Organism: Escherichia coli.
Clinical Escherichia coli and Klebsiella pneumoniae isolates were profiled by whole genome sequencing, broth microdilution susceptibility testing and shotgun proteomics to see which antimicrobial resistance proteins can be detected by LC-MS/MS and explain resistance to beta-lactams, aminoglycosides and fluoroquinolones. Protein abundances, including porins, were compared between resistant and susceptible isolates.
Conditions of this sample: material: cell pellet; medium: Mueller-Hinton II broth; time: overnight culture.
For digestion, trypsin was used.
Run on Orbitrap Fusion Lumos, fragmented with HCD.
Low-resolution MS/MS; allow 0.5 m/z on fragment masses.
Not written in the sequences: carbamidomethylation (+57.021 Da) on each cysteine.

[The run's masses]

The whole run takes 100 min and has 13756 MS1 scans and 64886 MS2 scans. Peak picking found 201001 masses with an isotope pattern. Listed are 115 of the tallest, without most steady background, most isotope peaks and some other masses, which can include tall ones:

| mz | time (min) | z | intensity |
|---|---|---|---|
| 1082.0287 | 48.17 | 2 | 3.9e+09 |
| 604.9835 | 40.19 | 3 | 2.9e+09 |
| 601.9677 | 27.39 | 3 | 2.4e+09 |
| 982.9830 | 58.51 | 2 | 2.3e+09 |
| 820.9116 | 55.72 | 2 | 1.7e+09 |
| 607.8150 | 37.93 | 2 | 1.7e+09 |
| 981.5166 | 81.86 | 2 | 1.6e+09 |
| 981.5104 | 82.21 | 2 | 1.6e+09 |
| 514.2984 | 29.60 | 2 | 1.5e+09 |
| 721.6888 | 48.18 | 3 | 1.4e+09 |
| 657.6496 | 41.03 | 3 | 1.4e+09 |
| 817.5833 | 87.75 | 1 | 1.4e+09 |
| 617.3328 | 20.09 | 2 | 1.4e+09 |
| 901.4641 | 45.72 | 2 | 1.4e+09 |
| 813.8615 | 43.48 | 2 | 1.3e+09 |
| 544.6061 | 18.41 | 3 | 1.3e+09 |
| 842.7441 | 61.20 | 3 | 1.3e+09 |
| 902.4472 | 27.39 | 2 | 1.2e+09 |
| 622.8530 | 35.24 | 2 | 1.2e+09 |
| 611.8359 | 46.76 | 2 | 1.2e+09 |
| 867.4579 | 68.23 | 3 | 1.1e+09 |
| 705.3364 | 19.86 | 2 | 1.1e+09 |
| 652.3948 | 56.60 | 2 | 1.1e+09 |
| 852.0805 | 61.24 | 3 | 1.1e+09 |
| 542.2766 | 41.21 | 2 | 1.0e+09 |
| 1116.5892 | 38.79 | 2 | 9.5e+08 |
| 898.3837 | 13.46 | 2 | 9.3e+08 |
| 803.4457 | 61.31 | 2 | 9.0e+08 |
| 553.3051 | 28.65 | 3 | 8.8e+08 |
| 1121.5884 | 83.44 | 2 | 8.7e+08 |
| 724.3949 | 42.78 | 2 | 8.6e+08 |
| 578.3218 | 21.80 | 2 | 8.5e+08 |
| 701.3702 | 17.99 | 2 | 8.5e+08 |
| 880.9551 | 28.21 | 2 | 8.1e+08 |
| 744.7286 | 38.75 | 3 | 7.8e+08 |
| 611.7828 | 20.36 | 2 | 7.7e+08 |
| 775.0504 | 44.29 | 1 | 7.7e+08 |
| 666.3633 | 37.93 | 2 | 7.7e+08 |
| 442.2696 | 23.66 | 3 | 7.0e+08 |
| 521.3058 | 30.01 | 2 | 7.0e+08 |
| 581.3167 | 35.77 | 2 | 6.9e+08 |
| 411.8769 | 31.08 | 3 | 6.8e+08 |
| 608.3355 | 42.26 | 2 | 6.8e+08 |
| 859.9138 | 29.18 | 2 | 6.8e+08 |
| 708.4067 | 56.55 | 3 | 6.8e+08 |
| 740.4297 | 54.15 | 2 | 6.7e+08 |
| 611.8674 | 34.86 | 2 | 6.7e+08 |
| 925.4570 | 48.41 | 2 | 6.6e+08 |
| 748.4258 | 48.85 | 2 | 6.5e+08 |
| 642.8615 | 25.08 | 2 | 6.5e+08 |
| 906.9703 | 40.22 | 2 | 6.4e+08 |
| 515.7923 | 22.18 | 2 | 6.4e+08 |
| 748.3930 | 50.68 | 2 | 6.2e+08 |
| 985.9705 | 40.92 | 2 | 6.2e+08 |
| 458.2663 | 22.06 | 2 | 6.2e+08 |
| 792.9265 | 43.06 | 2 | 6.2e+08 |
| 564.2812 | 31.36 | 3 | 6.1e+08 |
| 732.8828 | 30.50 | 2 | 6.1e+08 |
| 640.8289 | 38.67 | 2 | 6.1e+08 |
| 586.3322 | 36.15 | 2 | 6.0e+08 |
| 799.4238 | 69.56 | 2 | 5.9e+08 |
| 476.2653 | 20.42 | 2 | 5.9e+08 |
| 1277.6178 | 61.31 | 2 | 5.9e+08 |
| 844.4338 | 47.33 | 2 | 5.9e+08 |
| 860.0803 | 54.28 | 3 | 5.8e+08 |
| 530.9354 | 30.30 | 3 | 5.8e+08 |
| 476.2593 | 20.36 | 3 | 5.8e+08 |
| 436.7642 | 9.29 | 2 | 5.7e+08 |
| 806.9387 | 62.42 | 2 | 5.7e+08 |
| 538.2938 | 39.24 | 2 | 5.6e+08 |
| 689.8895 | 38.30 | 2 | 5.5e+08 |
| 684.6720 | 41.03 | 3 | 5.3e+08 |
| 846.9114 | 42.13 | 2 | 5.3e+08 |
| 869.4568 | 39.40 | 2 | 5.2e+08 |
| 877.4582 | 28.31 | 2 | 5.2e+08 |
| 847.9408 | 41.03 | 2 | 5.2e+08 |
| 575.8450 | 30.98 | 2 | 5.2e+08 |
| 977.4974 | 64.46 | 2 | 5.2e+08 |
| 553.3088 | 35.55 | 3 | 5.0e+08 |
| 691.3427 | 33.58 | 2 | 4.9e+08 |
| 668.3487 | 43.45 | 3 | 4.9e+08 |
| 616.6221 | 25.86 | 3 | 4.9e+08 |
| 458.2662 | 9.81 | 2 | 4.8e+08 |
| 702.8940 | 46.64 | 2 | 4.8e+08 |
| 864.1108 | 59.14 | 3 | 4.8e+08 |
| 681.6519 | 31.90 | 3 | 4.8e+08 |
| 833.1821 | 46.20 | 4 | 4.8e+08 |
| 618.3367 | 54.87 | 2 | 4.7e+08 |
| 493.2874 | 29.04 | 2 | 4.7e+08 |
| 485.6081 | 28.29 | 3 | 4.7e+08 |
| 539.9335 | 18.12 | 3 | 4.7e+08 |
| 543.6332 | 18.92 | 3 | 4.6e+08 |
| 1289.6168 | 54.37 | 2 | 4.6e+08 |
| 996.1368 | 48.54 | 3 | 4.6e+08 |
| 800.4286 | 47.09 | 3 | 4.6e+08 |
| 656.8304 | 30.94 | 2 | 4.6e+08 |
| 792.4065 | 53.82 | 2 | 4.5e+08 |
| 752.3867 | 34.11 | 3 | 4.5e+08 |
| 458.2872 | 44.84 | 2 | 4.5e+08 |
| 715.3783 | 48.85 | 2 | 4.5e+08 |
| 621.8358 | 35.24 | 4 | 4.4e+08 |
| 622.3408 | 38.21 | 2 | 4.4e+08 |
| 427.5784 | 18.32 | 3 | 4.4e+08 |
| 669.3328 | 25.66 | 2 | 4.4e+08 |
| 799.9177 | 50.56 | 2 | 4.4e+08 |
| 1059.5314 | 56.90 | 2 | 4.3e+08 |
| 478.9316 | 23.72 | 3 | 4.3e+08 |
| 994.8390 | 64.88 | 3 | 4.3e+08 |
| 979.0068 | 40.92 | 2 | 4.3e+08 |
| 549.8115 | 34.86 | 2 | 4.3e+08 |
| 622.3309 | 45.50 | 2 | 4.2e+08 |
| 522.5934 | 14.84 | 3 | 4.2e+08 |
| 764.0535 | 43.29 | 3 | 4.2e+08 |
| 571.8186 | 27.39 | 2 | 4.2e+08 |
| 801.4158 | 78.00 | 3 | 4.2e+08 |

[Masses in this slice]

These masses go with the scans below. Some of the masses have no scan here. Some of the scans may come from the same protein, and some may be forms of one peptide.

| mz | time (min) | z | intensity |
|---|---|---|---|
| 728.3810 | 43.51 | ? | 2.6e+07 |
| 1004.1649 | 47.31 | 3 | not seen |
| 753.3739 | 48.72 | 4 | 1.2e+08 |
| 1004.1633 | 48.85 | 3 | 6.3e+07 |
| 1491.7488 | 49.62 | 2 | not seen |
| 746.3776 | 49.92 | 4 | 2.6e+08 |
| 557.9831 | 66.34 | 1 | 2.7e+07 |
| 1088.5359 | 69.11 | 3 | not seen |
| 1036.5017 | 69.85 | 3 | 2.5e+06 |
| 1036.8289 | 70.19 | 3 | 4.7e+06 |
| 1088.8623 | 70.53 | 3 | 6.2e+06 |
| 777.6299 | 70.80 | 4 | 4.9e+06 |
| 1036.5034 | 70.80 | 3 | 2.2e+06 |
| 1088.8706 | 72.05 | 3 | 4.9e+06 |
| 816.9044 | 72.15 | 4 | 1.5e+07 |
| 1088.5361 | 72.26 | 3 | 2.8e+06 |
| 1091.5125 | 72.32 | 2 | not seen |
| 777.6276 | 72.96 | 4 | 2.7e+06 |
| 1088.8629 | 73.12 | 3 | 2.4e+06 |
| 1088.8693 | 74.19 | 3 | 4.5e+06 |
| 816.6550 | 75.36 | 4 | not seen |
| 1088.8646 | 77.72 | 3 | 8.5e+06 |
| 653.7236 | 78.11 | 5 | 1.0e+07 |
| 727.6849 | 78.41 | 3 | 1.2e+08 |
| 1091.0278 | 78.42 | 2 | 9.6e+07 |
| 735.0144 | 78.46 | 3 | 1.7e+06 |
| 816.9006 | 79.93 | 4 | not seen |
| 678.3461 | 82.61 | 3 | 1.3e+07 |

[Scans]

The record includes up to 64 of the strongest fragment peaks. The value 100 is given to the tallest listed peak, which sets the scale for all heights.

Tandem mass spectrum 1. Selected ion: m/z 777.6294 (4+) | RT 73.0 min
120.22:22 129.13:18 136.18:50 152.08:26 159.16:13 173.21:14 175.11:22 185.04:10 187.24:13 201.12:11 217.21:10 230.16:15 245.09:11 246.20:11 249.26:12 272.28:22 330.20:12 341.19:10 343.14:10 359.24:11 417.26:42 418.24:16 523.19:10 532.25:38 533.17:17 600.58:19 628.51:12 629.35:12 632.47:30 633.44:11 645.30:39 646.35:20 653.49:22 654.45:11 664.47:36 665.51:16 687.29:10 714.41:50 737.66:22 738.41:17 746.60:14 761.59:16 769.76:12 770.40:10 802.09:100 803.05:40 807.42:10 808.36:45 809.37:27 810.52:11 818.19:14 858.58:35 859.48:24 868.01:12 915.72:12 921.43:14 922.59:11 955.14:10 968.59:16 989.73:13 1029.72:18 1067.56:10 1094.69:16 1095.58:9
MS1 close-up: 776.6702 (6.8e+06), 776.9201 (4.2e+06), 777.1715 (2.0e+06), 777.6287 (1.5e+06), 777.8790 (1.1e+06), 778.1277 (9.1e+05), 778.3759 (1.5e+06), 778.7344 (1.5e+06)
Labelled peaks:
- imm. Y, 136.18
- y1, 175.11
- a2, 217.21
- b2, 245.09
- a3, 330.20
- y3-NH3, 343.14
- y4, 417.26
- y4+i, 418.24
- y5, 532.25
- y5+i, 533.17
- y6, 645.30
- y6+i, 646.35
- b11²⁺, 664.47
- b13²⁺, 802.09
- y7, 808.36
- y7+i, 809.37
- b14²⁺, 858.58
- y8, 921.43
- y24³⁺ or b24³⁺, 955.14
- b17²⁺, 1029.72
Match: FPLHEM(ox)RDDVAFQIINDELYLDGNAR
ID confidence: firm

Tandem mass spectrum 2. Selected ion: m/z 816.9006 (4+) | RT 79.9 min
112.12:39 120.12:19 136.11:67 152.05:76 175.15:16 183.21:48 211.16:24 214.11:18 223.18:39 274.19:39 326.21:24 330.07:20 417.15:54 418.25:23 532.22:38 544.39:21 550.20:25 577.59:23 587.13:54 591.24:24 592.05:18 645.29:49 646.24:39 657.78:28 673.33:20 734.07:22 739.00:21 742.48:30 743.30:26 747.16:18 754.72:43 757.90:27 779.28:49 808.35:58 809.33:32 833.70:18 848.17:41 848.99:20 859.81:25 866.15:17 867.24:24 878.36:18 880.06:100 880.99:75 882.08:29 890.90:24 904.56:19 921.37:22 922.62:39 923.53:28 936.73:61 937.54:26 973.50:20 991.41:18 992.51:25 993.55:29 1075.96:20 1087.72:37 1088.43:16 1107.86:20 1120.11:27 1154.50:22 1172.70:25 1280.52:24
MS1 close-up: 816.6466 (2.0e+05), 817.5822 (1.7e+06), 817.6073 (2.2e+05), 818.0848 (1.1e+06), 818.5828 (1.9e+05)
Labelled peaks:
- imm. F, 120.12
- imm. Y, 136.11
- y1, 175.15
- b5²⁺, 326.21
- y4, 417.15
- y5, 532.22
- b13³⁺, 544.39
- b14³⁺, 587.13
- y6, 645.29
- b12²⁺, 742.48
- y7, 808.35
- y7+i, 809.33
- b14²⁺, 880.06
- y8, 921.37
- b15²⁺, 936.73
- b18²⁺, 1107.86
- b19²⁺, 1172.70
- y11, 1280.52
Match: RFPLHEM(ox)RDDVAFQIIN(deam)DELYLDGNAR
ID confidence: tentative
Other possibilities: RFPLHEM(ox)RDDVAFQ(deam)IINDELYLDGNAR [speculative]; RFPLHEM(ox)R(cit)DDVAFQIINDELYLDGNAR [speculative]; RFPLHEM(ox)RDDVAFQIINDELYLDGNAR selected as M+1 [speculative]

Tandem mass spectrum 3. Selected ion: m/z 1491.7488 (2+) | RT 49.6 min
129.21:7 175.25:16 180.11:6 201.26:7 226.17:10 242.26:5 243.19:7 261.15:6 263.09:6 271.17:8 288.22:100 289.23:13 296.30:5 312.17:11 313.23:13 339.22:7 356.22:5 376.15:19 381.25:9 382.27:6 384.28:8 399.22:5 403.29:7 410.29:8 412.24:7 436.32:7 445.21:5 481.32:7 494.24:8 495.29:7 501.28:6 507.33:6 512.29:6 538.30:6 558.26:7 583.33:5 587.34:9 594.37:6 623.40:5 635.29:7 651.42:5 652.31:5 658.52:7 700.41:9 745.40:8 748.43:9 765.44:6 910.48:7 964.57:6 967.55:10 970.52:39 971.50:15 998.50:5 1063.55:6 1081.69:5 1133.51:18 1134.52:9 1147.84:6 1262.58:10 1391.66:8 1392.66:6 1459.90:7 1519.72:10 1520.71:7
Labelled peaks:
- y1, 175.25
- b2-H2O, 243.19
- b2, 261.15
- y2-NH3, 271.17
- y2, 288.22
- b3, 376.15
- y3, 403.29
- b5-H2O, 558.26
- y5, 587.34
- y6, 658.52
- y7, 745.40
- y9, 970.52
- y9+i, 971.50
- y10, 1133.51
- y10+i, 1134.52
- y11, 1262.58
- y12, 1391.66
- y12+i, 1392.66
- y13, 1519.72
- y13+i, 1520.71
Match: LM(ox)DLSINKNW(kyn)IDKEEYPQSAAIDLR
ID confidence: fair

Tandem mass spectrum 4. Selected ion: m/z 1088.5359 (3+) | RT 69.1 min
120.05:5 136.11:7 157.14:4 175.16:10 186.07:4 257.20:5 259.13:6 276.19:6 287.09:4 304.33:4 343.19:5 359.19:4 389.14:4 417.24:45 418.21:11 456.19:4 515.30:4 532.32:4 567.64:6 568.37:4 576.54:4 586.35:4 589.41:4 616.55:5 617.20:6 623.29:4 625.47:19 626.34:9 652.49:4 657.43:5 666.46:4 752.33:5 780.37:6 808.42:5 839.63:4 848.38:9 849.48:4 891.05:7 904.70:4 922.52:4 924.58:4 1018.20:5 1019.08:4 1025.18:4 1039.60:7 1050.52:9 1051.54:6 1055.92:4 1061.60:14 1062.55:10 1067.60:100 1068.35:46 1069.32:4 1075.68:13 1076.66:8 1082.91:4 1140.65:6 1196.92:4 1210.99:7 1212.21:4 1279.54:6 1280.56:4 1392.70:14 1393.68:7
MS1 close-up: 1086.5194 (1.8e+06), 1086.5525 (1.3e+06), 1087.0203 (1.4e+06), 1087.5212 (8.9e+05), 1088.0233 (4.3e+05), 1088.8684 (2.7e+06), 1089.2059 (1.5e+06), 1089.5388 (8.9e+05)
Compared with scan 1, this peptide measures about 156.10 Da heavier. The peaks in common include that scan's y1, y4, y5 and y7.
Labelled peaks:
- imm. F, 120.05
- imm. Y, 136.11
- y1-H2O, 157.14
- y1, 175.16
- a2, 276.19
- b2, 304.33
- y3-NH3, 343.19
- y4, 417.24
- y4+i, 418.21
- y5-NH3, 515.30
- y5, 532.32
- b10²⁺, 657.43
- b6, 780.37
- y7, 808.42
- y15²⁺, 891.05
- y9, 1050.52
- y9+i, 1051.54
- y11, 1279.54
- y11+i, 1280.56
- y12, 1392.70
- y12+i, 1393.68
Match: RFPLHEM(ox)RDDVAFQIINDELYLDGNAR
ID confidence: good

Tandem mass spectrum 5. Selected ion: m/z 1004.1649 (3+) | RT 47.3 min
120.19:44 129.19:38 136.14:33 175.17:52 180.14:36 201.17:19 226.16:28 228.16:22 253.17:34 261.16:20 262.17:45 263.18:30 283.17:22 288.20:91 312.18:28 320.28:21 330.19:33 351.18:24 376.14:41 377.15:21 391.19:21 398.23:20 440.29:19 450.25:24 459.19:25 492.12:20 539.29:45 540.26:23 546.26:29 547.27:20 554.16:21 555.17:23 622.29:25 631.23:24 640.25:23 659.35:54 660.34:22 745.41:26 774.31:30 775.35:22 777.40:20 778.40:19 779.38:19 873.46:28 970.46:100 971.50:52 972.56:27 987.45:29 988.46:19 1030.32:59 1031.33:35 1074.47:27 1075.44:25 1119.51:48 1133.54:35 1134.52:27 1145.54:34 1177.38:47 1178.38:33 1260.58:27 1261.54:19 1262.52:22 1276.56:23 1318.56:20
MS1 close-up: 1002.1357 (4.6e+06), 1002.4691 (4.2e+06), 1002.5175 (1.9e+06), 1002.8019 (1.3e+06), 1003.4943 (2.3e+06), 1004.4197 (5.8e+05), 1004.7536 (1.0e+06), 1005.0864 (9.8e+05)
Labelled peaks: no ion series assigned
Match: no peptide assigned

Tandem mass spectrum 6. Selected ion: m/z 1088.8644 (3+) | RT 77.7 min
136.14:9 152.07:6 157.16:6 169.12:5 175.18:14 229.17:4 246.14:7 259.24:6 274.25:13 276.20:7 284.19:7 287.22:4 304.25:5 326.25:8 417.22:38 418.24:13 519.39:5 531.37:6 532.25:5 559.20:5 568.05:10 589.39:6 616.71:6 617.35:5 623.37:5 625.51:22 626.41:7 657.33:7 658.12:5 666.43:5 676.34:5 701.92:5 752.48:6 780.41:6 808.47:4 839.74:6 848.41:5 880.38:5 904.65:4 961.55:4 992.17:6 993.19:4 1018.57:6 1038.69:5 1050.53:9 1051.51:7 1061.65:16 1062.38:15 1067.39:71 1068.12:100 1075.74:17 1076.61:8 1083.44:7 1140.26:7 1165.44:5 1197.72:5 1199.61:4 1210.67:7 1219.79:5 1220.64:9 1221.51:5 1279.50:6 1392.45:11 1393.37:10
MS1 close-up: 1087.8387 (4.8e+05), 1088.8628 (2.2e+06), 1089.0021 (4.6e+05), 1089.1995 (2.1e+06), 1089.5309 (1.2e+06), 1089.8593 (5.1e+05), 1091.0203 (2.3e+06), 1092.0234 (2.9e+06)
Labelled peaks:
- imm. Y, 136.14
- y1-H2O, 157.16
- y1, 175.18
- y2-NH3, 229.17
- y2, 246.14
- a2, 276.20
- b2-NH3, 287.22
- b2, 304.25
- b5²⁺, 326.25
- y4, 417.22
- y4+i, 418.24
- a5, 623.37
- b6, 780.41
- y7, 808.47
- b14²⁺, 880.38
- y9, 1050.53
- y9+i, 1051.51
- y10, 1165.44
- y11, 1279.50
Match: RFPLHEM(ox)RDDVAFQ(deam)IINDELYLDGNAR
ID confidence: speculative
Other possibilities: RFPLHEM(ox)R(cit)DDVAFQIINDELYLDGNAR [speculative]; RFPLHEM(ox)RDDVAFQIINDELYLDGNAR selected as M+1 [speculative]; RFPLHEM(ox)RDDVAFQIIN(deam)DELYLDGNAR [speculative]

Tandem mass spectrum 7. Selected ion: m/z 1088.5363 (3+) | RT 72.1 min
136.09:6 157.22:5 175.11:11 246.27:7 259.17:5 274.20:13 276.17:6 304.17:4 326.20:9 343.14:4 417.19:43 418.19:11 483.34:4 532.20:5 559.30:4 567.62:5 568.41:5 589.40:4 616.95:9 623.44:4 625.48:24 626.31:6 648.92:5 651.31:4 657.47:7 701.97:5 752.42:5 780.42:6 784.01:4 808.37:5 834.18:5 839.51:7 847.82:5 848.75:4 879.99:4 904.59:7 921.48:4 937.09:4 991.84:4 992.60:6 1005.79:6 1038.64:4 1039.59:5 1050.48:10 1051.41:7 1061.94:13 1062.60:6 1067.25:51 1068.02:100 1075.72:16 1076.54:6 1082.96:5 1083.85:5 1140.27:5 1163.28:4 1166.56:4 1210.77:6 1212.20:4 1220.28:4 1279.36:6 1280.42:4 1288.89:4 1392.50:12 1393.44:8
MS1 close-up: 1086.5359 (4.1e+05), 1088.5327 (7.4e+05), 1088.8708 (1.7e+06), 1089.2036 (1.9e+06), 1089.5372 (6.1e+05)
The same precursor as scan 4, but 3 min later. Shared peaks include scan 4's b6, b10²⁺, y1, y4, y5, y7, y9 and y12.
Labelled peaks:
- imm. Y, 136.09
- y1, 175.11
- y2, 246.27
- a2, 276.17
- b2, 304.17
- b5²⁺, 326.20
- y3-NH3, 343.14
- y4, 417.19
- y4+i, 418.19
- y5, 532.20
- b5, 651.31
- b10²⁺, 657.47
- a6, 752.42
- b6, 780.42
- y7, 808.37
- b14²⁺, 879.99
- y8, 921.48
- y9, 1050.48
- y9+i, 1051.41
- y12, 1392.50
- y12+i, 1393.44
Match: RFPLHEM(ox)RDDVAFQIINDELYLDGNAR
ID confidence: firm

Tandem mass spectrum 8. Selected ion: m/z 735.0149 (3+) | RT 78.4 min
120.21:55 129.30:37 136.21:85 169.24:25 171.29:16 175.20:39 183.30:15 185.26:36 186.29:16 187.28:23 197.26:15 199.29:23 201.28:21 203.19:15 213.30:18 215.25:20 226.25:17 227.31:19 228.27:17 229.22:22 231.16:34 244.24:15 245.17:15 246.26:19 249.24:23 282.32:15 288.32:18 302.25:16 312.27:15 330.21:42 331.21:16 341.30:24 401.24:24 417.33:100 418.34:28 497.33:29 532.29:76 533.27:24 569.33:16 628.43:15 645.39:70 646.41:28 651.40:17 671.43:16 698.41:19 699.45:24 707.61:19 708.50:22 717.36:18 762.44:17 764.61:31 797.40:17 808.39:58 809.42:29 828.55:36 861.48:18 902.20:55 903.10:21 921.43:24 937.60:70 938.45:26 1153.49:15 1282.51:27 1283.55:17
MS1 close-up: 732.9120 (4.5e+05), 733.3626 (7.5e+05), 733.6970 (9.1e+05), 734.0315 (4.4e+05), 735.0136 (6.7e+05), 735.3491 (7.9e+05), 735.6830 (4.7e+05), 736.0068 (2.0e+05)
Compared with scan 1, this peptide measures about 904.47 Da lighter. Shared peaks include that scan's y1, y4, y5, y6, y7 and y8.
Labelled peaks:
- imm. F, 120.21
- imm. Y, 136.21
- y1, 175.20
- a2, 203.19
- y2-NH3, 229.22
- b2, 231.16
- y2, 246.26
- a3, 302.25
- b3-H2O, 312.27
- b3, 330.21
- b4, 401.24
- y4, 417.33
- y4+i, 418.34
- y5, 532.29
- y5+i, 533.27
- y6, 645.39
- y6+i, 646.41
- y11²⁺, 651.40
- b12²⁺, 698.41
- y13²⁺, 764.61
- y7, 808.39
- y7+i, 809.42
- y14²⁺, 828.55
- y15²⁺, 902.20
- y8, 921.43
- y16²⁺, 937.60
- b10, 1153.49
- b11, 1282.51
- b11+i, 1283.55
Match: DDVAFQIINDELYLDGNAR, carrying a sodium ion in place of a proton (+21.982 Da) at an undetermined site
ID confidence: good

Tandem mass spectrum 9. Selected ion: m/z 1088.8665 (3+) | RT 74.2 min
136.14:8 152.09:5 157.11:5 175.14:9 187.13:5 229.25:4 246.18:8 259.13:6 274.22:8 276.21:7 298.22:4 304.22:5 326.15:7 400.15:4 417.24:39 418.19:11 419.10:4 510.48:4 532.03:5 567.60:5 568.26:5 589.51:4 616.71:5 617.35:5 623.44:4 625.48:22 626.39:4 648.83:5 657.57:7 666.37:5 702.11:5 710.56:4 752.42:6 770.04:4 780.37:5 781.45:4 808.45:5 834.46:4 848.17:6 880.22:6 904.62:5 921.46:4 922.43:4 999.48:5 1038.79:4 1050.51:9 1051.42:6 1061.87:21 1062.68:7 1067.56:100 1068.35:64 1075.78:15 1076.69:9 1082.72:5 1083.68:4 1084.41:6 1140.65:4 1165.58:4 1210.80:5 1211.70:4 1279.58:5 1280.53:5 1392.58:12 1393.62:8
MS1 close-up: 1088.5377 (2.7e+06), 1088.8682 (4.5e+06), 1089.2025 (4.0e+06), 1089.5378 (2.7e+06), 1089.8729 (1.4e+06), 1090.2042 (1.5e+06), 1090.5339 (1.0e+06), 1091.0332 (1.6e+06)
Labelled peaks:
- imm. Y, 136.14
- y1-H2O, 157.11
- y1, 175.14
- y2, 246.18
- a2, 276.21
- b2, 304.22
- y4, 417.24
- y4+i, 418.19
- a5, 623.44
- a6, 752.42
- b6, 780.37
- y7, 808.45
- y8, 921.46
- y9, 1050.51
- y9+i, 1051.42
- y10, 1165.58
- y11, 1279.58
- y12, 1392.58
- y12+i, 1393.62
Match: RFPLHEM(ox)RDDVAFQIINDELYLDGNAR selected as M+1
ID confidence: tentative
Other possibilities: RFPLHEM(ox)RDDVAFQIIN(deam)DELYLDGNAR [speculative]; RFPLHEM(ox)RDDVAFQ(deam)IINDELYLDGNAR [speculative]

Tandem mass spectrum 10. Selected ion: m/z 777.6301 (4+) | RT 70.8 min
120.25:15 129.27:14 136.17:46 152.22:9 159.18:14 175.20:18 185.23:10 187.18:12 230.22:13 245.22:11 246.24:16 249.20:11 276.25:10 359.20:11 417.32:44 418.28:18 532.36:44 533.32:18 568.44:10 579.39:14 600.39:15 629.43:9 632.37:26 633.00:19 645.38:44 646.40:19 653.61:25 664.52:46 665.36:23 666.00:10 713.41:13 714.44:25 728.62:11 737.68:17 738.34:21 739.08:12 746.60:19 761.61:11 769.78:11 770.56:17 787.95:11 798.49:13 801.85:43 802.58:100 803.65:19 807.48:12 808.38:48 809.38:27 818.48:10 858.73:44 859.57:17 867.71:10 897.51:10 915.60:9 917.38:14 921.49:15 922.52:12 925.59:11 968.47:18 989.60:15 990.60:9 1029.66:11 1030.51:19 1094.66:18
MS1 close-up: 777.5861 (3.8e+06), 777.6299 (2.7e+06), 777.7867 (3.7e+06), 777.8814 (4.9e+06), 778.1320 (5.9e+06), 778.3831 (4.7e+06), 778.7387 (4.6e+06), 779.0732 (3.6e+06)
Same precursor as scan 1, but 2 min earlier. The peaks in common include scan 1's b14²⁺, b17²⁺, y1, y4, y5, y6, y7 and y8.
Labelled peaks:
- imm. Y, 136.17
- y1, 175.20
- b2, 245.22
- y2, 246.24
- y4, 417.32
- y5, 532.36
- y5+i, 533.32
- b9²⁺, 579.39
- y6, 645.38
- y6+i, 646.40
- b11²⁺, 664.52
- b13²⁺, 801.85
- y7, 808.38
- y7+i, 809.38
- b14²⁺, 858.73
- y8, 921.49
- b17²⁺, 1029.66
Match: FPLHEM(ox)RDDVAFQIINDELYLDGNAR
ID confidence: firm

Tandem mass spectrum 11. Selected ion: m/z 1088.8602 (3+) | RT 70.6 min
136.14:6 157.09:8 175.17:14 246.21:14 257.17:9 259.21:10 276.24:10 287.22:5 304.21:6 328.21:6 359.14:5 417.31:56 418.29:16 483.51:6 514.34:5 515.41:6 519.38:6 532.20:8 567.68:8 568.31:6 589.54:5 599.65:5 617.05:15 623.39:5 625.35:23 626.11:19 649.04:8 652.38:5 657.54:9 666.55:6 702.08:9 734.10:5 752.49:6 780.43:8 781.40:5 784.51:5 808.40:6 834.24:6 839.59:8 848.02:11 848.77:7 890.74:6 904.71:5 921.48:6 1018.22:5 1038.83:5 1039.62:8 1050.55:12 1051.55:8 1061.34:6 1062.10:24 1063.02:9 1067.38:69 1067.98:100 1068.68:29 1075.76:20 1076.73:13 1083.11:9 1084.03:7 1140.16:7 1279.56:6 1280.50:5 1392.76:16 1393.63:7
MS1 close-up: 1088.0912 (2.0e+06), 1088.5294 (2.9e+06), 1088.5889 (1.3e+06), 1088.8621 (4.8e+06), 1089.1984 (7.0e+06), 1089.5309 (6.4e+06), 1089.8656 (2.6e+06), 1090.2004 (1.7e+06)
Labelled peaks:
- imm. Y, 136.14
- y1-H2O, 157.09
- y1, 175.17
- y2, 246.21
- a2, 276.24
- b2-NH3, 287.22
- b2, 304.21
- y4, 417.31
- y4+i, 418.29
- b4, 514.34
- y5, 532.20
- a5, 623.39
- b10²⁺, 657.54
- a6, 752.49
- b6, 780.43
- y7, 808.40
- y8, 921.48
- y9, 1050.55
- y9+i, 1051.55
- y11, 1279.56
- y11+i, 1280.50
- y12, 1392.76
- y12+i, 1393.63
Match: RFPLHEM(ox)RDDVAFQIINDELYLDGNAR selected as M+1
ID confidence: speculative
Other possibilities: RFPLHEM(ox)RDDVAFQ(deam)IINDELYLDGNAR [speculative]; RFPLHEM(ox)RDDVAFQIIN(deam)DELYLDGNAR [speculative]; RFPLHEM(ox)R(cit)DDVAFQIINDELYLDGNAR [speculative]

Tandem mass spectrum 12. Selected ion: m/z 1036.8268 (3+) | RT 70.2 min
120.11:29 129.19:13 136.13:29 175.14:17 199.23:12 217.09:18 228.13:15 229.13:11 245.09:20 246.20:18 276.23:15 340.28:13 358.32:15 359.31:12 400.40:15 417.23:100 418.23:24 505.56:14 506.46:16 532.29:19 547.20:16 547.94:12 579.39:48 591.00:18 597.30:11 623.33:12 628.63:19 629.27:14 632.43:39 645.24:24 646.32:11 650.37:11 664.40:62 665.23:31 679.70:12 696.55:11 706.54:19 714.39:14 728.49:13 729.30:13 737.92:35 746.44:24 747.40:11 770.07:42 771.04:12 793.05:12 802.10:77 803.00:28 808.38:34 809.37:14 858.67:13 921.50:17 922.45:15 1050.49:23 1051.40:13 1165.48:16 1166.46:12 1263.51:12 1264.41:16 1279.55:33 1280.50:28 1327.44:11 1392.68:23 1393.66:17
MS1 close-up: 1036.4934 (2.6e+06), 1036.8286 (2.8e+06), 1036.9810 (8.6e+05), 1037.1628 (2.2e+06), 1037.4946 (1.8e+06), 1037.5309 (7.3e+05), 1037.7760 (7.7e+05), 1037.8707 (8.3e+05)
Relative to scan 10, the neutral mass is about 0.97 Da heavier. The peaks in common include that scan's b13²⁺, b14²⁺, y1, y4, y5, y6, y7 and y8.
Labelled peaks:
- imm. F, 120.11
- imm. Y, 136.13
- y1, 175.14
- a2, 217.09
- y2-H2O, 228.13
- b2, 245.09
- b3, 358.32
- y4, 417.23
- y4+i, 418.23
- y5, 532.29
- b9²⁺, 579.39
- b10²⁺, 629.27
- y6, 645.24
- y6+i, 646.32
- b11²⁺, 664.40
- b12²⁺, 737.92
- b13-H2O²⁺, 793.05
- b13²⁺, 802.10
- y7, 808.38
- y7+i, 809.37
- b14²⁺, 858.67
- y8, 921.50
- y9, 1050.49
- y9+i, 1051.40
- y10, 1165.48
- y10+i, 1166.46
- y11-NH3, 1263.51
- b11, 1327.44
- y12, 1393.66
Match: FPLHEM(ox)RDDVAFQIIN(deam)DELYLDGNAR
ID confidence: tentative
Other possibilities: FPLHEM(ox)RDDVAFQIINDELYLDGN(deam)AR [speculative]; FPLHEM(ox)RDDVAFQ(deam)IINDELYLDGNAR [speculative]; FPLHEM(ox)RDDVAFQIINDELYLDGNAR selected as M+1 [speculative]

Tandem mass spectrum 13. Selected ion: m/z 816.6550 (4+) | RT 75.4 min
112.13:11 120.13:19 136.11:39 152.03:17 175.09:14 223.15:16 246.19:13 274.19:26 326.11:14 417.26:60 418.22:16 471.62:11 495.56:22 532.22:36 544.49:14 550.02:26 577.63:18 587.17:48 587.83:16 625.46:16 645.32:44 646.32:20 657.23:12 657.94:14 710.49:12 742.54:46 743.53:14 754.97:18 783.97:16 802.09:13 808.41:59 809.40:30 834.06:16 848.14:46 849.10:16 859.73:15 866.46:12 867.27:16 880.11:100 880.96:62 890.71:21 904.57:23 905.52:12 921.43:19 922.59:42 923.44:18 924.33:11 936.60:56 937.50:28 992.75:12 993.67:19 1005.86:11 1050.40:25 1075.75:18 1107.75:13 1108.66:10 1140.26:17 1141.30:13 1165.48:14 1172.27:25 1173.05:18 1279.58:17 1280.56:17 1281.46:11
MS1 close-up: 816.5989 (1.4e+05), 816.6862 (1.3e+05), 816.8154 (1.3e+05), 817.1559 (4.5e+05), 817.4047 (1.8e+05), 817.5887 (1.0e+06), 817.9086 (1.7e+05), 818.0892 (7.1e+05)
The same neutral mass as scan 7, at another charge, but 3 min later. Recurring here: that scan's b10²⁺, b14²⁺, y1, y2, y4, y5, y7 and y8.
Labelled peaks:
- imm. F, 120.13
- imm. Y, 136.11
- y1, 175.09
- y2, 246.19
- b5²⁺, 326.11
- y4, 417.26
- y4+i, 418.22
- y5, 532.22
- b14³⁺, 587.17
- y6, 645.32
- y6+i, 646.32
- b10²⁺, 657.23
- b12²⁺, 742.54
- y7, 808.41
- y7+i, 809.40
- b14²⁺, 880.11
- y8, 921.43
- b15²⁺, 936.60
- y9 or b17²⁺, 1050.40
- b18²⁺, 1107.75
- y10, 1165.48
- b19²⁺, 1172.27
- y11, 1279.58
- y11+i, 1280.56
Match: RFPLHEM(ox)RDDVAFQIINDELYLDGNAR
ID confidence: firm

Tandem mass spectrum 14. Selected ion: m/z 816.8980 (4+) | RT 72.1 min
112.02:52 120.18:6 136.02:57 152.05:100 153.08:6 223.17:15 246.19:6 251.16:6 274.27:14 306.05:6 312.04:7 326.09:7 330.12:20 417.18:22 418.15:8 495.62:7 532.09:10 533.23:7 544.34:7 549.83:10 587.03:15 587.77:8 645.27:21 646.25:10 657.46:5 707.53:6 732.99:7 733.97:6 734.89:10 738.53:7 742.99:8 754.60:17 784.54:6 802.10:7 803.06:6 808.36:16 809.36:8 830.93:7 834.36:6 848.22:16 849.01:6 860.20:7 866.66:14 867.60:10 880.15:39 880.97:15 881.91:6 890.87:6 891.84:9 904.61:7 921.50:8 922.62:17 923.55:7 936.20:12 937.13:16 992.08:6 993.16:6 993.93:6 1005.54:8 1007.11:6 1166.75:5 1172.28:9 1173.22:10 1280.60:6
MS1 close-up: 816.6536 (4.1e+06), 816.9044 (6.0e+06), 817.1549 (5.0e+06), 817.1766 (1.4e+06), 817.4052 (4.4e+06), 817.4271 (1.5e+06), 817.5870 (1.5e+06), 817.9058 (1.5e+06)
Labelled peaks:
- imm. F, 120.18
- imm. Y, 136.02
- y2, 246.19
- y4, 417.18
- y4+i, 418.15
- y5, 532.09
- b14³⁺, 587.03
- y6, 645.27
- y6+i, 646.25
- b10²⁺, 657.46
- y7, 808.36
- y7+i, 809.36
- b14²⁺, 880.15
- y15²⁺, 891.84
- y8, 921.50
- b15²⁺, 936.20
- b19²⁺, 1172.28
- y11, 1280.60
Match: RFPLHEM(ox)RDDVAFQIIN(deam)DELYLDGNAR
ID confidence: tentative
Other possibilities: RFPLHEM(ox)R(cit)DDVAFQIINDELYLDGNAR [speculative]; RFPLHEM(ox)RDDVAFQIINDELYLDGNAR selected as M+1 [speculative]; RFPLHEM(ox)RDDVAFQ(deam)IINDELYLDGNAR [speculative]

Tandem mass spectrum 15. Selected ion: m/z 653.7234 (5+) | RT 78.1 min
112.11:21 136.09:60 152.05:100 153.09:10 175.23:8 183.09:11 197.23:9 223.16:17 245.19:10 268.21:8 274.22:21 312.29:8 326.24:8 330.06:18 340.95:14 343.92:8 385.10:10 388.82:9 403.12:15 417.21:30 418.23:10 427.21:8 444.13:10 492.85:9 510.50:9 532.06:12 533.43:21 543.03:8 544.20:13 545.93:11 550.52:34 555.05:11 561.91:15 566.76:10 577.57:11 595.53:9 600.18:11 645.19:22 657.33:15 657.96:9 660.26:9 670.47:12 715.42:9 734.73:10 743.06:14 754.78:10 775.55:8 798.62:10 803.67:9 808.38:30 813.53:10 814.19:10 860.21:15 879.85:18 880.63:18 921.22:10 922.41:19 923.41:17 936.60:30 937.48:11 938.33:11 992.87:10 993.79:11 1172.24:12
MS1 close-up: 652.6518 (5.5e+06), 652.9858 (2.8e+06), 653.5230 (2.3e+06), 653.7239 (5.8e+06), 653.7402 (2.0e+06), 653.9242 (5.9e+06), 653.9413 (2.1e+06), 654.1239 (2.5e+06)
Labelled peaks:
- imm. Y, 136.09
- y1, 175.23
- b5²⁺, 326.24
- y4, 417.21
- y4+i, 418.23
- y5, 532.06
- y6, 645.19
- b10²⁺, 657.33
- y7, 808.38
- b14²⁺, 879.85
- b15²⁺, 936.60
- b16²⁺, 992.87
- b19²⁺, 1172.24
Match: RFPLHEM(ox)RDDVAFQIINDELYLDGNAR selected as M+1
ID confidence: fair
Other possibilities: RFPLHEM(ox)RDDVAFQIIN(deam)DELYLDGNAR [speculative]

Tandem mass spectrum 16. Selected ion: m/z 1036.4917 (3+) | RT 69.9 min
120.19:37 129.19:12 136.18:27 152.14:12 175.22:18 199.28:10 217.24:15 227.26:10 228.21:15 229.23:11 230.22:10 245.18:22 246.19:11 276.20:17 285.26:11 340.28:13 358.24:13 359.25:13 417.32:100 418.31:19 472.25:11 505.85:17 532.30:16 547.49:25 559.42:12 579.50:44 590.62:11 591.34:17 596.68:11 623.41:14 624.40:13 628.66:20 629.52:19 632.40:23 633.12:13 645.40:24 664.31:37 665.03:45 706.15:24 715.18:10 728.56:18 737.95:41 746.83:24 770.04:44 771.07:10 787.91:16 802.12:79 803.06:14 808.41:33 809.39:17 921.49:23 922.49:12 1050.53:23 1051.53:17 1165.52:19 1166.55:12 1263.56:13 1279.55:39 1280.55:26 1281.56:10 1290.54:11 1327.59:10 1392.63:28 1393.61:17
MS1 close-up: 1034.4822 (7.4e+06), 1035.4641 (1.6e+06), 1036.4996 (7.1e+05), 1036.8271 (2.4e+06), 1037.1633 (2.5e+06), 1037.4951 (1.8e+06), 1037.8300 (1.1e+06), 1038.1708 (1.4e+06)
The same neutral mass as scan 1, at another charge, but 3 min earlier. The peaks in common include that scan's b11²⁺, b13²⁺, y1, y4, y5, y6, y7 and y8.
Labelled peaks:
- imm. F, 120.19
- imm. Y, 136.18
- y1, 175.22
- a2, 217.24
- b2, 245.18
- y2, 246.19
- b3-H2O, 340.28
- b3, 358.24
- y4, 417.32
- y4+i, 418.31
- y5, 532.30
- b9²⁺, 579.50
- y6, 645.40
- b11²⁺, 664.31
- b12²⁺, 737.95
- b13²⁺, 802.12
- y7, 808.41
- y7+i, 809.39
- y8, 921.49
- y8+i, 922.49
- y9, 1050.53
- y9+i, 1051.53
- y10, 1165.52
- y10+i, 1166.55
- y11, 1279.55
- y11+i, 1280.55
- b11, 1327.59
- y12, 1392.63
- y12+i, 1393.61
Match: FPLHEM(ox)RDDVAFQIINDELYLDGNAR
ID confidence: good

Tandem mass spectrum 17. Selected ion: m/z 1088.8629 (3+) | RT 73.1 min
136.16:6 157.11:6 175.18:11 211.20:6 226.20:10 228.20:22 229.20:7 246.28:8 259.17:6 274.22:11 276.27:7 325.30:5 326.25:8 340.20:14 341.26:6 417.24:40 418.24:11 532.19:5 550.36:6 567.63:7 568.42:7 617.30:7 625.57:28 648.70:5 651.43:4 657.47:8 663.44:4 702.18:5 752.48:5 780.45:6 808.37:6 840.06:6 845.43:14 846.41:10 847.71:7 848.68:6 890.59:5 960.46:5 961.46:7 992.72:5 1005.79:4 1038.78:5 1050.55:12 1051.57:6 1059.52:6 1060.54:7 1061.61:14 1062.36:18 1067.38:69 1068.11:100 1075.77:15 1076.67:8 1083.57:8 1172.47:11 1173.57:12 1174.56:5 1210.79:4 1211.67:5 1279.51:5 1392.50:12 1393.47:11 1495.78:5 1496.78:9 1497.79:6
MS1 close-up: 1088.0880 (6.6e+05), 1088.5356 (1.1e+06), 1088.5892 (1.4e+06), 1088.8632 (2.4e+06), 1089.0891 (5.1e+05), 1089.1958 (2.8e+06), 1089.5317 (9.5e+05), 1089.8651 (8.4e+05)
Labelled peaks:
- imm. Y, 136.16
- y1-H2O, 157.11
- y1, 175.18
- y2-H2O, 228.20
- y2, 246.28
- a2, 276.27
- b5²⁺, 326.25
- y4, 417.24
- y4+i, 418.24
- y5, 532.19
- b5, 651.43
- b10²⁺, 657.47
- a6, 752.48
- b6, 780.45
- y9, 1050.55
- y9+i, 1051.57
- b8, 1083.57
- b19²⁺, 1172.47
- y11, 1279.51
- y12, 1392.50
- y12+i, 1393.47
Match: RFPLHEM(ox)RDDVAFQIINDELYLDGNAR selected as M+1
ID confidence: tentative
Other possibilities: RFPLHEM(ox)RDDVAFQ(deam)IINDELYLDGNAR [speculative]; RFPLHEM(ox)RDDVAFQIIN(deam)DELYLDGNAR [speculative]

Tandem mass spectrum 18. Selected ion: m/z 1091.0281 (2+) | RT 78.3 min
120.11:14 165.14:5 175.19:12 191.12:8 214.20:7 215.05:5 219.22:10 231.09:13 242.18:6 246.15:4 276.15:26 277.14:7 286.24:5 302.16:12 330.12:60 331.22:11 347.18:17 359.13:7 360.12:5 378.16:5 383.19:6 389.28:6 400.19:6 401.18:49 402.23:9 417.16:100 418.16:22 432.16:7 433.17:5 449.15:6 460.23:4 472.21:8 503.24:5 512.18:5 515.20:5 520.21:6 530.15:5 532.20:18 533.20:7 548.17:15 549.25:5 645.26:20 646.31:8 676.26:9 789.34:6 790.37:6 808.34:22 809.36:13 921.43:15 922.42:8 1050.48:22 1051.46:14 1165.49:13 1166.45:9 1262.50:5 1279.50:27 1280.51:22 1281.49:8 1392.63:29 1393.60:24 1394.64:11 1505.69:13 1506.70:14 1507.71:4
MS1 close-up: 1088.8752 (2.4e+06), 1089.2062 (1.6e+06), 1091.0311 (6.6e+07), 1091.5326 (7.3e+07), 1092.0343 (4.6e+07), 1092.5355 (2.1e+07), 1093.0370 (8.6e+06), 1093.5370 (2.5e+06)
Relative to scan 8, the neutral mass is about 21.98 Da lighter. The peaks in common include that scan's b4, y1, y2, y4, y5, y6, y7 and y8.
Labelled peaks:
- imm. F, 120.11
- y1, 175.19
- b2, 231.09
- y2, 246.15
- a3, 302.16
- b3, 330.12
- y3, 360.12
- b4-H2O, 383.19
- y4-NH3, 400.19
- b4, 401.18
- b4+i, 402.23
- y4, 417.16
- y4+i, 418.16
- y5-NH3, 515.20
- a5, 520.21
- b5-H2O, 530.15
- y5, 532.20
- y5+i, 533.20
- b5, 548.17
- b5+i, 549.25
- y6, 645.26
- y6+i, 646.31
- b6, 676.26
- b7, 789.34
- y7, 808.34
- y7+i, 809.36
- y8, 921.43
- y8+i, 922.42
- y9, 1050.48
- y9+i, 1051.46
- y10, 1165.49
- y10+i, 1166.45
- y11-NH3, 1262.50
- y11, 1279.50
- y11+i, 1280.51
- y12, 1392.63
- y12+i, 1393.60
- y13, 1505.69
- y13+i, 1506.70
Match: DDVAFQIINDELYLDGNAR
ID confidence: firm

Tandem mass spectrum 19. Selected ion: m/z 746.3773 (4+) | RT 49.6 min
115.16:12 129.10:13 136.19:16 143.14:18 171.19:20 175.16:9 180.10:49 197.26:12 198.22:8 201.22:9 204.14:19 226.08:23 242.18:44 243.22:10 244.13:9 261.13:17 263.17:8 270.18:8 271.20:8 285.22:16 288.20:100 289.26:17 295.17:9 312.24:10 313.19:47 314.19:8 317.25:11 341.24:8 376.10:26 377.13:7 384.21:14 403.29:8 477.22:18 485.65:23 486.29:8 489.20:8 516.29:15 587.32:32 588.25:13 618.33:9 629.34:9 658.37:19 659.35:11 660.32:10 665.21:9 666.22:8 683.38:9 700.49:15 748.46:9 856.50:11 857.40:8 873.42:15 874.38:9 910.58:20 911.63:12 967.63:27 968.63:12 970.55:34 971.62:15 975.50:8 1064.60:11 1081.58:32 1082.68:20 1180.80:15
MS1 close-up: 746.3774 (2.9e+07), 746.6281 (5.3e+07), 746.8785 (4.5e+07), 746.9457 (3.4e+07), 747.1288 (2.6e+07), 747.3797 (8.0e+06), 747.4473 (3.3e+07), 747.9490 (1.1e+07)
Labelled peaks: no ion series assigned
Match: no peptide assigned

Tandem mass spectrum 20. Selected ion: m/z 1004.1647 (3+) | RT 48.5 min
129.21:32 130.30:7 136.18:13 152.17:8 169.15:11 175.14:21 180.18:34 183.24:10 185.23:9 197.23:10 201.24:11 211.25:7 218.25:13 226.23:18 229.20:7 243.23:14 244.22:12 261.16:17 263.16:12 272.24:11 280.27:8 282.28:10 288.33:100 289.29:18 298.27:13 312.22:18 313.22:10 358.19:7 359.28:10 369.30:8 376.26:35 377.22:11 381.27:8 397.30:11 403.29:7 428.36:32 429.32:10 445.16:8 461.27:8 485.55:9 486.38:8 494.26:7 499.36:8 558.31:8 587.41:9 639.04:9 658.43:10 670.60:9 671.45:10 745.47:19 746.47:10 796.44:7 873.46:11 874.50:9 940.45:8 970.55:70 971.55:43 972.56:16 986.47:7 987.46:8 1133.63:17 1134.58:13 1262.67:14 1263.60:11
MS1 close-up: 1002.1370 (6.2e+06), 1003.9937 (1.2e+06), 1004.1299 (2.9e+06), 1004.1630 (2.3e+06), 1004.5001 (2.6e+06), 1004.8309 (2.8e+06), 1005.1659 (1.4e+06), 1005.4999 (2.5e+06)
Labelled peaks:
- imm. Y, 136.18
- y1, 175.14
- b2-H2O, 243.23
- b2, 261.16
- y2, 288.33
- b3-H2O, 358.19
- b3, 376.26
- b3+i, 377.22
- y3, 403.29
- a4, 461.27
- y4-NH3, 499.36
- b5-H2O, 558.31
- y5, 587.41
- y6, 658.43
- b6-H2O, 671.45
- y7, 745.47
- y8, 873.46
- y9, 970.55
- y9+i, 971.55
- y10, 1133.63
- y10+i, 1134.58
- y11, 1262.67
Match: LM(ox)DLSINKNW(diox)IDKEEYPQSAAIDLR
ID confidence: fair

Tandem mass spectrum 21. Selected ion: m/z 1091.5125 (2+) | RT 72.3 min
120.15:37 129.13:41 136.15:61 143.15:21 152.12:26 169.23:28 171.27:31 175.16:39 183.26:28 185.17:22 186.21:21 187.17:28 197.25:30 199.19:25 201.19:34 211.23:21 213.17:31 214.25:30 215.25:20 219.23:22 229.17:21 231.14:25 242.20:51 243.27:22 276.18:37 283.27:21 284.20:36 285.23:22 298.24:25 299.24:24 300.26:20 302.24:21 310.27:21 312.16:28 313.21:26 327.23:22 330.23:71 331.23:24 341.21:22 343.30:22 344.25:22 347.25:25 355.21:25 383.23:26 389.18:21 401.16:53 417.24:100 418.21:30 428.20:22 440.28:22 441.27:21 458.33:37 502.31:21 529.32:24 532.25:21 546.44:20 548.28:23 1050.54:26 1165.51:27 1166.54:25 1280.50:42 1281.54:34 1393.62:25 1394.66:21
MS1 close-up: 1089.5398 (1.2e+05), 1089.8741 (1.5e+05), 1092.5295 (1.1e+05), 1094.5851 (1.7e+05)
Labelled peaks:
- imm. F, 120.15
- imm. Y, 136.15
- y1, 175.16
- y2-NH3, 229.17
- b2, 231.14
- a3, 302.24
- b3-H2O, 312.16
- b3, 330.23
- b4-H2O, 383.23
- b4, 401.16
- y4, 417.24
- y4+i, 418.21
- y5, 532.25
- b5, 548.28
- y9, 1050.54
- y10, 1165.51
- y11, 1280.50
- y11+i, 1281.54
- y12, 1393.62
- y12+i, 1394.66
Match: DDVAFQIIN(deam)DELYLDGNAR
ID confidence: tentative

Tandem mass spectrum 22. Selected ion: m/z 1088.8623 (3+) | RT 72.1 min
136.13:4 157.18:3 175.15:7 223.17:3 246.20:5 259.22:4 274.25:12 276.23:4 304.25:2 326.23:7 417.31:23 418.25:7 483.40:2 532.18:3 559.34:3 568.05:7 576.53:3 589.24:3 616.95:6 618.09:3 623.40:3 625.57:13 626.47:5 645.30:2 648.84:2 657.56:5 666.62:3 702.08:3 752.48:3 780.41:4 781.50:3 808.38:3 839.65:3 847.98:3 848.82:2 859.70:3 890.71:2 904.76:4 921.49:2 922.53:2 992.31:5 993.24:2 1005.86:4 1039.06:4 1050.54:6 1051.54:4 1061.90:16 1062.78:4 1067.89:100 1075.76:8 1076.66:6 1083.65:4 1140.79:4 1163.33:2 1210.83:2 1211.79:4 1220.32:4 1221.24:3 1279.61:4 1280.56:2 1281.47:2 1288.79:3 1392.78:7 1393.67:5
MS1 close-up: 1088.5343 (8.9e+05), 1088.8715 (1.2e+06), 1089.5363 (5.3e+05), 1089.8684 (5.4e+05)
Labelled peaks:
- imm. Y, 136.13
- y1-H2O, 157.18
- y1, 175.15
- y2, 246.20
- a2, 276.23
- b2, 304.25
- b5²⁺, 326.23
- y4, 417.31
- y4+i, 418.25
- y5, 532.18
- a5, 623.40
- y6, 645.30
- a6, 752.48
- b6, 780.41
- y7, 808.38
- y8, 921.49
- b8, 1083.65
Match: RFPLHEM(ox)RDDVAFQIIN(deam)DELYLDGNAR
ID confidence: tentative
Other possibilities: RFPLHEM(ox)RDDVAFQIINDELYLDGNAR selected as M+1 [speculative]; RFPLHEM(ox)RDDVAFQ(deam)IINDELYLDGNAR [speculative]

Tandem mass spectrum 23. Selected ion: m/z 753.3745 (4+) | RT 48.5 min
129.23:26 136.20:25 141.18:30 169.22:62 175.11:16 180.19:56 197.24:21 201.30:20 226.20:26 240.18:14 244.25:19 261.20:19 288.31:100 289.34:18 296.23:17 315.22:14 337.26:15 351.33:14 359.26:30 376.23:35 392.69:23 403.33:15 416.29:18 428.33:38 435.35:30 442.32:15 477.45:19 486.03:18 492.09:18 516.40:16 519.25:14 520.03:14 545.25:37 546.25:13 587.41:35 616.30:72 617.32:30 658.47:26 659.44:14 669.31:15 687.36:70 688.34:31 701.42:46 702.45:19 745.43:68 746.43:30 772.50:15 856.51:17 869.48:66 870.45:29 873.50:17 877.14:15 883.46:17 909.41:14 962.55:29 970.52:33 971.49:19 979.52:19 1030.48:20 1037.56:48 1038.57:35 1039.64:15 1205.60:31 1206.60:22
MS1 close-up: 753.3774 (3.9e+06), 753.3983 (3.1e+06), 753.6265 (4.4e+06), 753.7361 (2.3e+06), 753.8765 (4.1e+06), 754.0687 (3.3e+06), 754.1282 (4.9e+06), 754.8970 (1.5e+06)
Labelled peaks:
- imm. Y, 136.20
- y1, 175.11
- b2, 261.20
- y2, 288.31
- b3, 376.23
- y3, 403.33
- y9²⁺, 486.03
- y4, 516.40
- y5, 587.41
- y6, 658.47
- y6+i, 659.44
- y7, 745.43
- y8-NH3, 856.51
- y8, 873.50
- y9, 970.52
- y9+i, 971.49
Match: LM(ox)DLSINKNW(diox)IDKEEYPQSAAIDLR
ID confidence: tentative

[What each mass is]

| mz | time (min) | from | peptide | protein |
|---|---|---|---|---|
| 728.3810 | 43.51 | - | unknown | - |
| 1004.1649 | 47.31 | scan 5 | unknown | - |
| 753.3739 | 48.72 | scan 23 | LM(ox)DLSINKNW(diox)IDKEEYPQSAAIDLR (uncertain) | gadB (or a close relative), if the peptide is right |
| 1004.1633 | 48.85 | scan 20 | LM(ox)DLSINKNW(diox)IDKEEYPQSAAIDLR (uncertain) | gadB (or a close relative), if the peptide is right |
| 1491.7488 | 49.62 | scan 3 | LM(ox)DLSINKNW(kyn)IDKEEYPQSAAIDLR (uncertain) | gadB (or a close relative), if the peptide is right |
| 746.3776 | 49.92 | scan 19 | unknown | - |
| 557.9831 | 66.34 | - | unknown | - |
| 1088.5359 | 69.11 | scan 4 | RFPLHEM(ox)RDDVAFQIINDELYLDGNAR | gadB (or a close relative) |
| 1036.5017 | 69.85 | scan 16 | FPLHEM(ox)RDDVAFQIINDELYLDGNAR | gadB (or a close relative) |
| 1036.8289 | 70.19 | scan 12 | FPLHEM(ox)RDDVAFQIIN(deam)DELYLDGNAR (modification uncertain) | gadB (or a close relative) |
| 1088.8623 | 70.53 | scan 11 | RFPLHEM(ox)RDDVAFQIINDELYLDGNAR selected as M+1 (only a guess) | gadB (or a close relative), if the peptide is right |
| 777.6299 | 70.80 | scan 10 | FPLHEM(ox)RDDVAFQIINDELYLDGNAR | gadB (or a close relative) |
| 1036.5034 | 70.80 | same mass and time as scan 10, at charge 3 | FPLHEM(ox)RDDVAFQIINDELYLDGNAR | gadB (or a close relative) |
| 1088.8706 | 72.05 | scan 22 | RFPLHEM(ox)RDDVAFQIIN(deam)DELYLDGNAR (only a guess) | gadB (or a close relative), if the peptide is right |
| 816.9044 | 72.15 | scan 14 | RFPLHEM(ox)RDDVAFQIIN(deam)DELYLDGNAR (only a guess) | gadB (or a close relative), if the peptide is right |
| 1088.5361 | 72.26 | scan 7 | RFPLHEM(ox)RDDVAFQIINDELYLDGNAR | gadB (or a close relative) |
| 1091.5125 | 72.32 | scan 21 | DDVAFQIIN(deam)DELYLDGNAR (only a guess) | gadB (or a close relative), if the peptide is right |
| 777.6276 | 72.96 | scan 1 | FPLHEM(ox)RDDVAFQIINDELYLDGNAR | gadB (or a close relative) |
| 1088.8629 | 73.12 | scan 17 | RFPLHEM(ox)RDDVAFQIINDELYLDGNAR selected as M+1 (only a guess) | gadB (or a close relative), if the peptide is right |
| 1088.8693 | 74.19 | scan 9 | RFPLHEM(ox)RDDVAFQIINDELYLDGNAR selected as M+1 (modification uncertain) | gadB (or a close relative) |
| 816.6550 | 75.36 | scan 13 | RFPLHEM(ox)RDDVAFQIINDELYLDGNAR | gadB (or a close relative) |
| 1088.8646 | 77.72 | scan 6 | RFPLHEM(ox)RDDVAFQ(deam)IINDELYLDGNAR (modification uncertain) | gadB (or a close relative) |
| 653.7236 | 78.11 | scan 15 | RFPLHEM(ox)RDDVAFQIINDELYLDGNAR selected as M+1 (modification uncertain) | gadB (or a close relative) |
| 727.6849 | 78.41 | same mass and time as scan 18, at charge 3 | DDVAFQIINDELYLDGNAR | gadB (or a close relative) |
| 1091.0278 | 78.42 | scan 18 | DDVAFQIINDELYLDGNAR | gadB (or a close relative) |
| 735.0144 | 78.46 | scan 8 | DDVAFQIINDELYLDGNAR + a sodium ion in place of a proton (+21.982 Da) (site open) | gadB (or a close relative) |
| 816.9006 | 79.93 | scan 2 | RFPLHEM(ox)RDDVAFQIIN(deam)DELYLDGNAR (only a guess) | gadB (or a close relative), if the peptide is right |
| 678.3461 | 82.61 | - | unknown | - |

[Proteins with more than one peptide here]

- Scans 1, 4, 6, 7, 8, 9, 10, 12, 13, 15, 16 and 18: 3 peptides of Glutamate decarboxylase beta (gadB, P69911). These scans cover residues 31-57 of its 466 residues. Each could also come from a close relative. Scans 2, 3, 11, 14, 17, 20, 21, 22 and 23 may belong here too.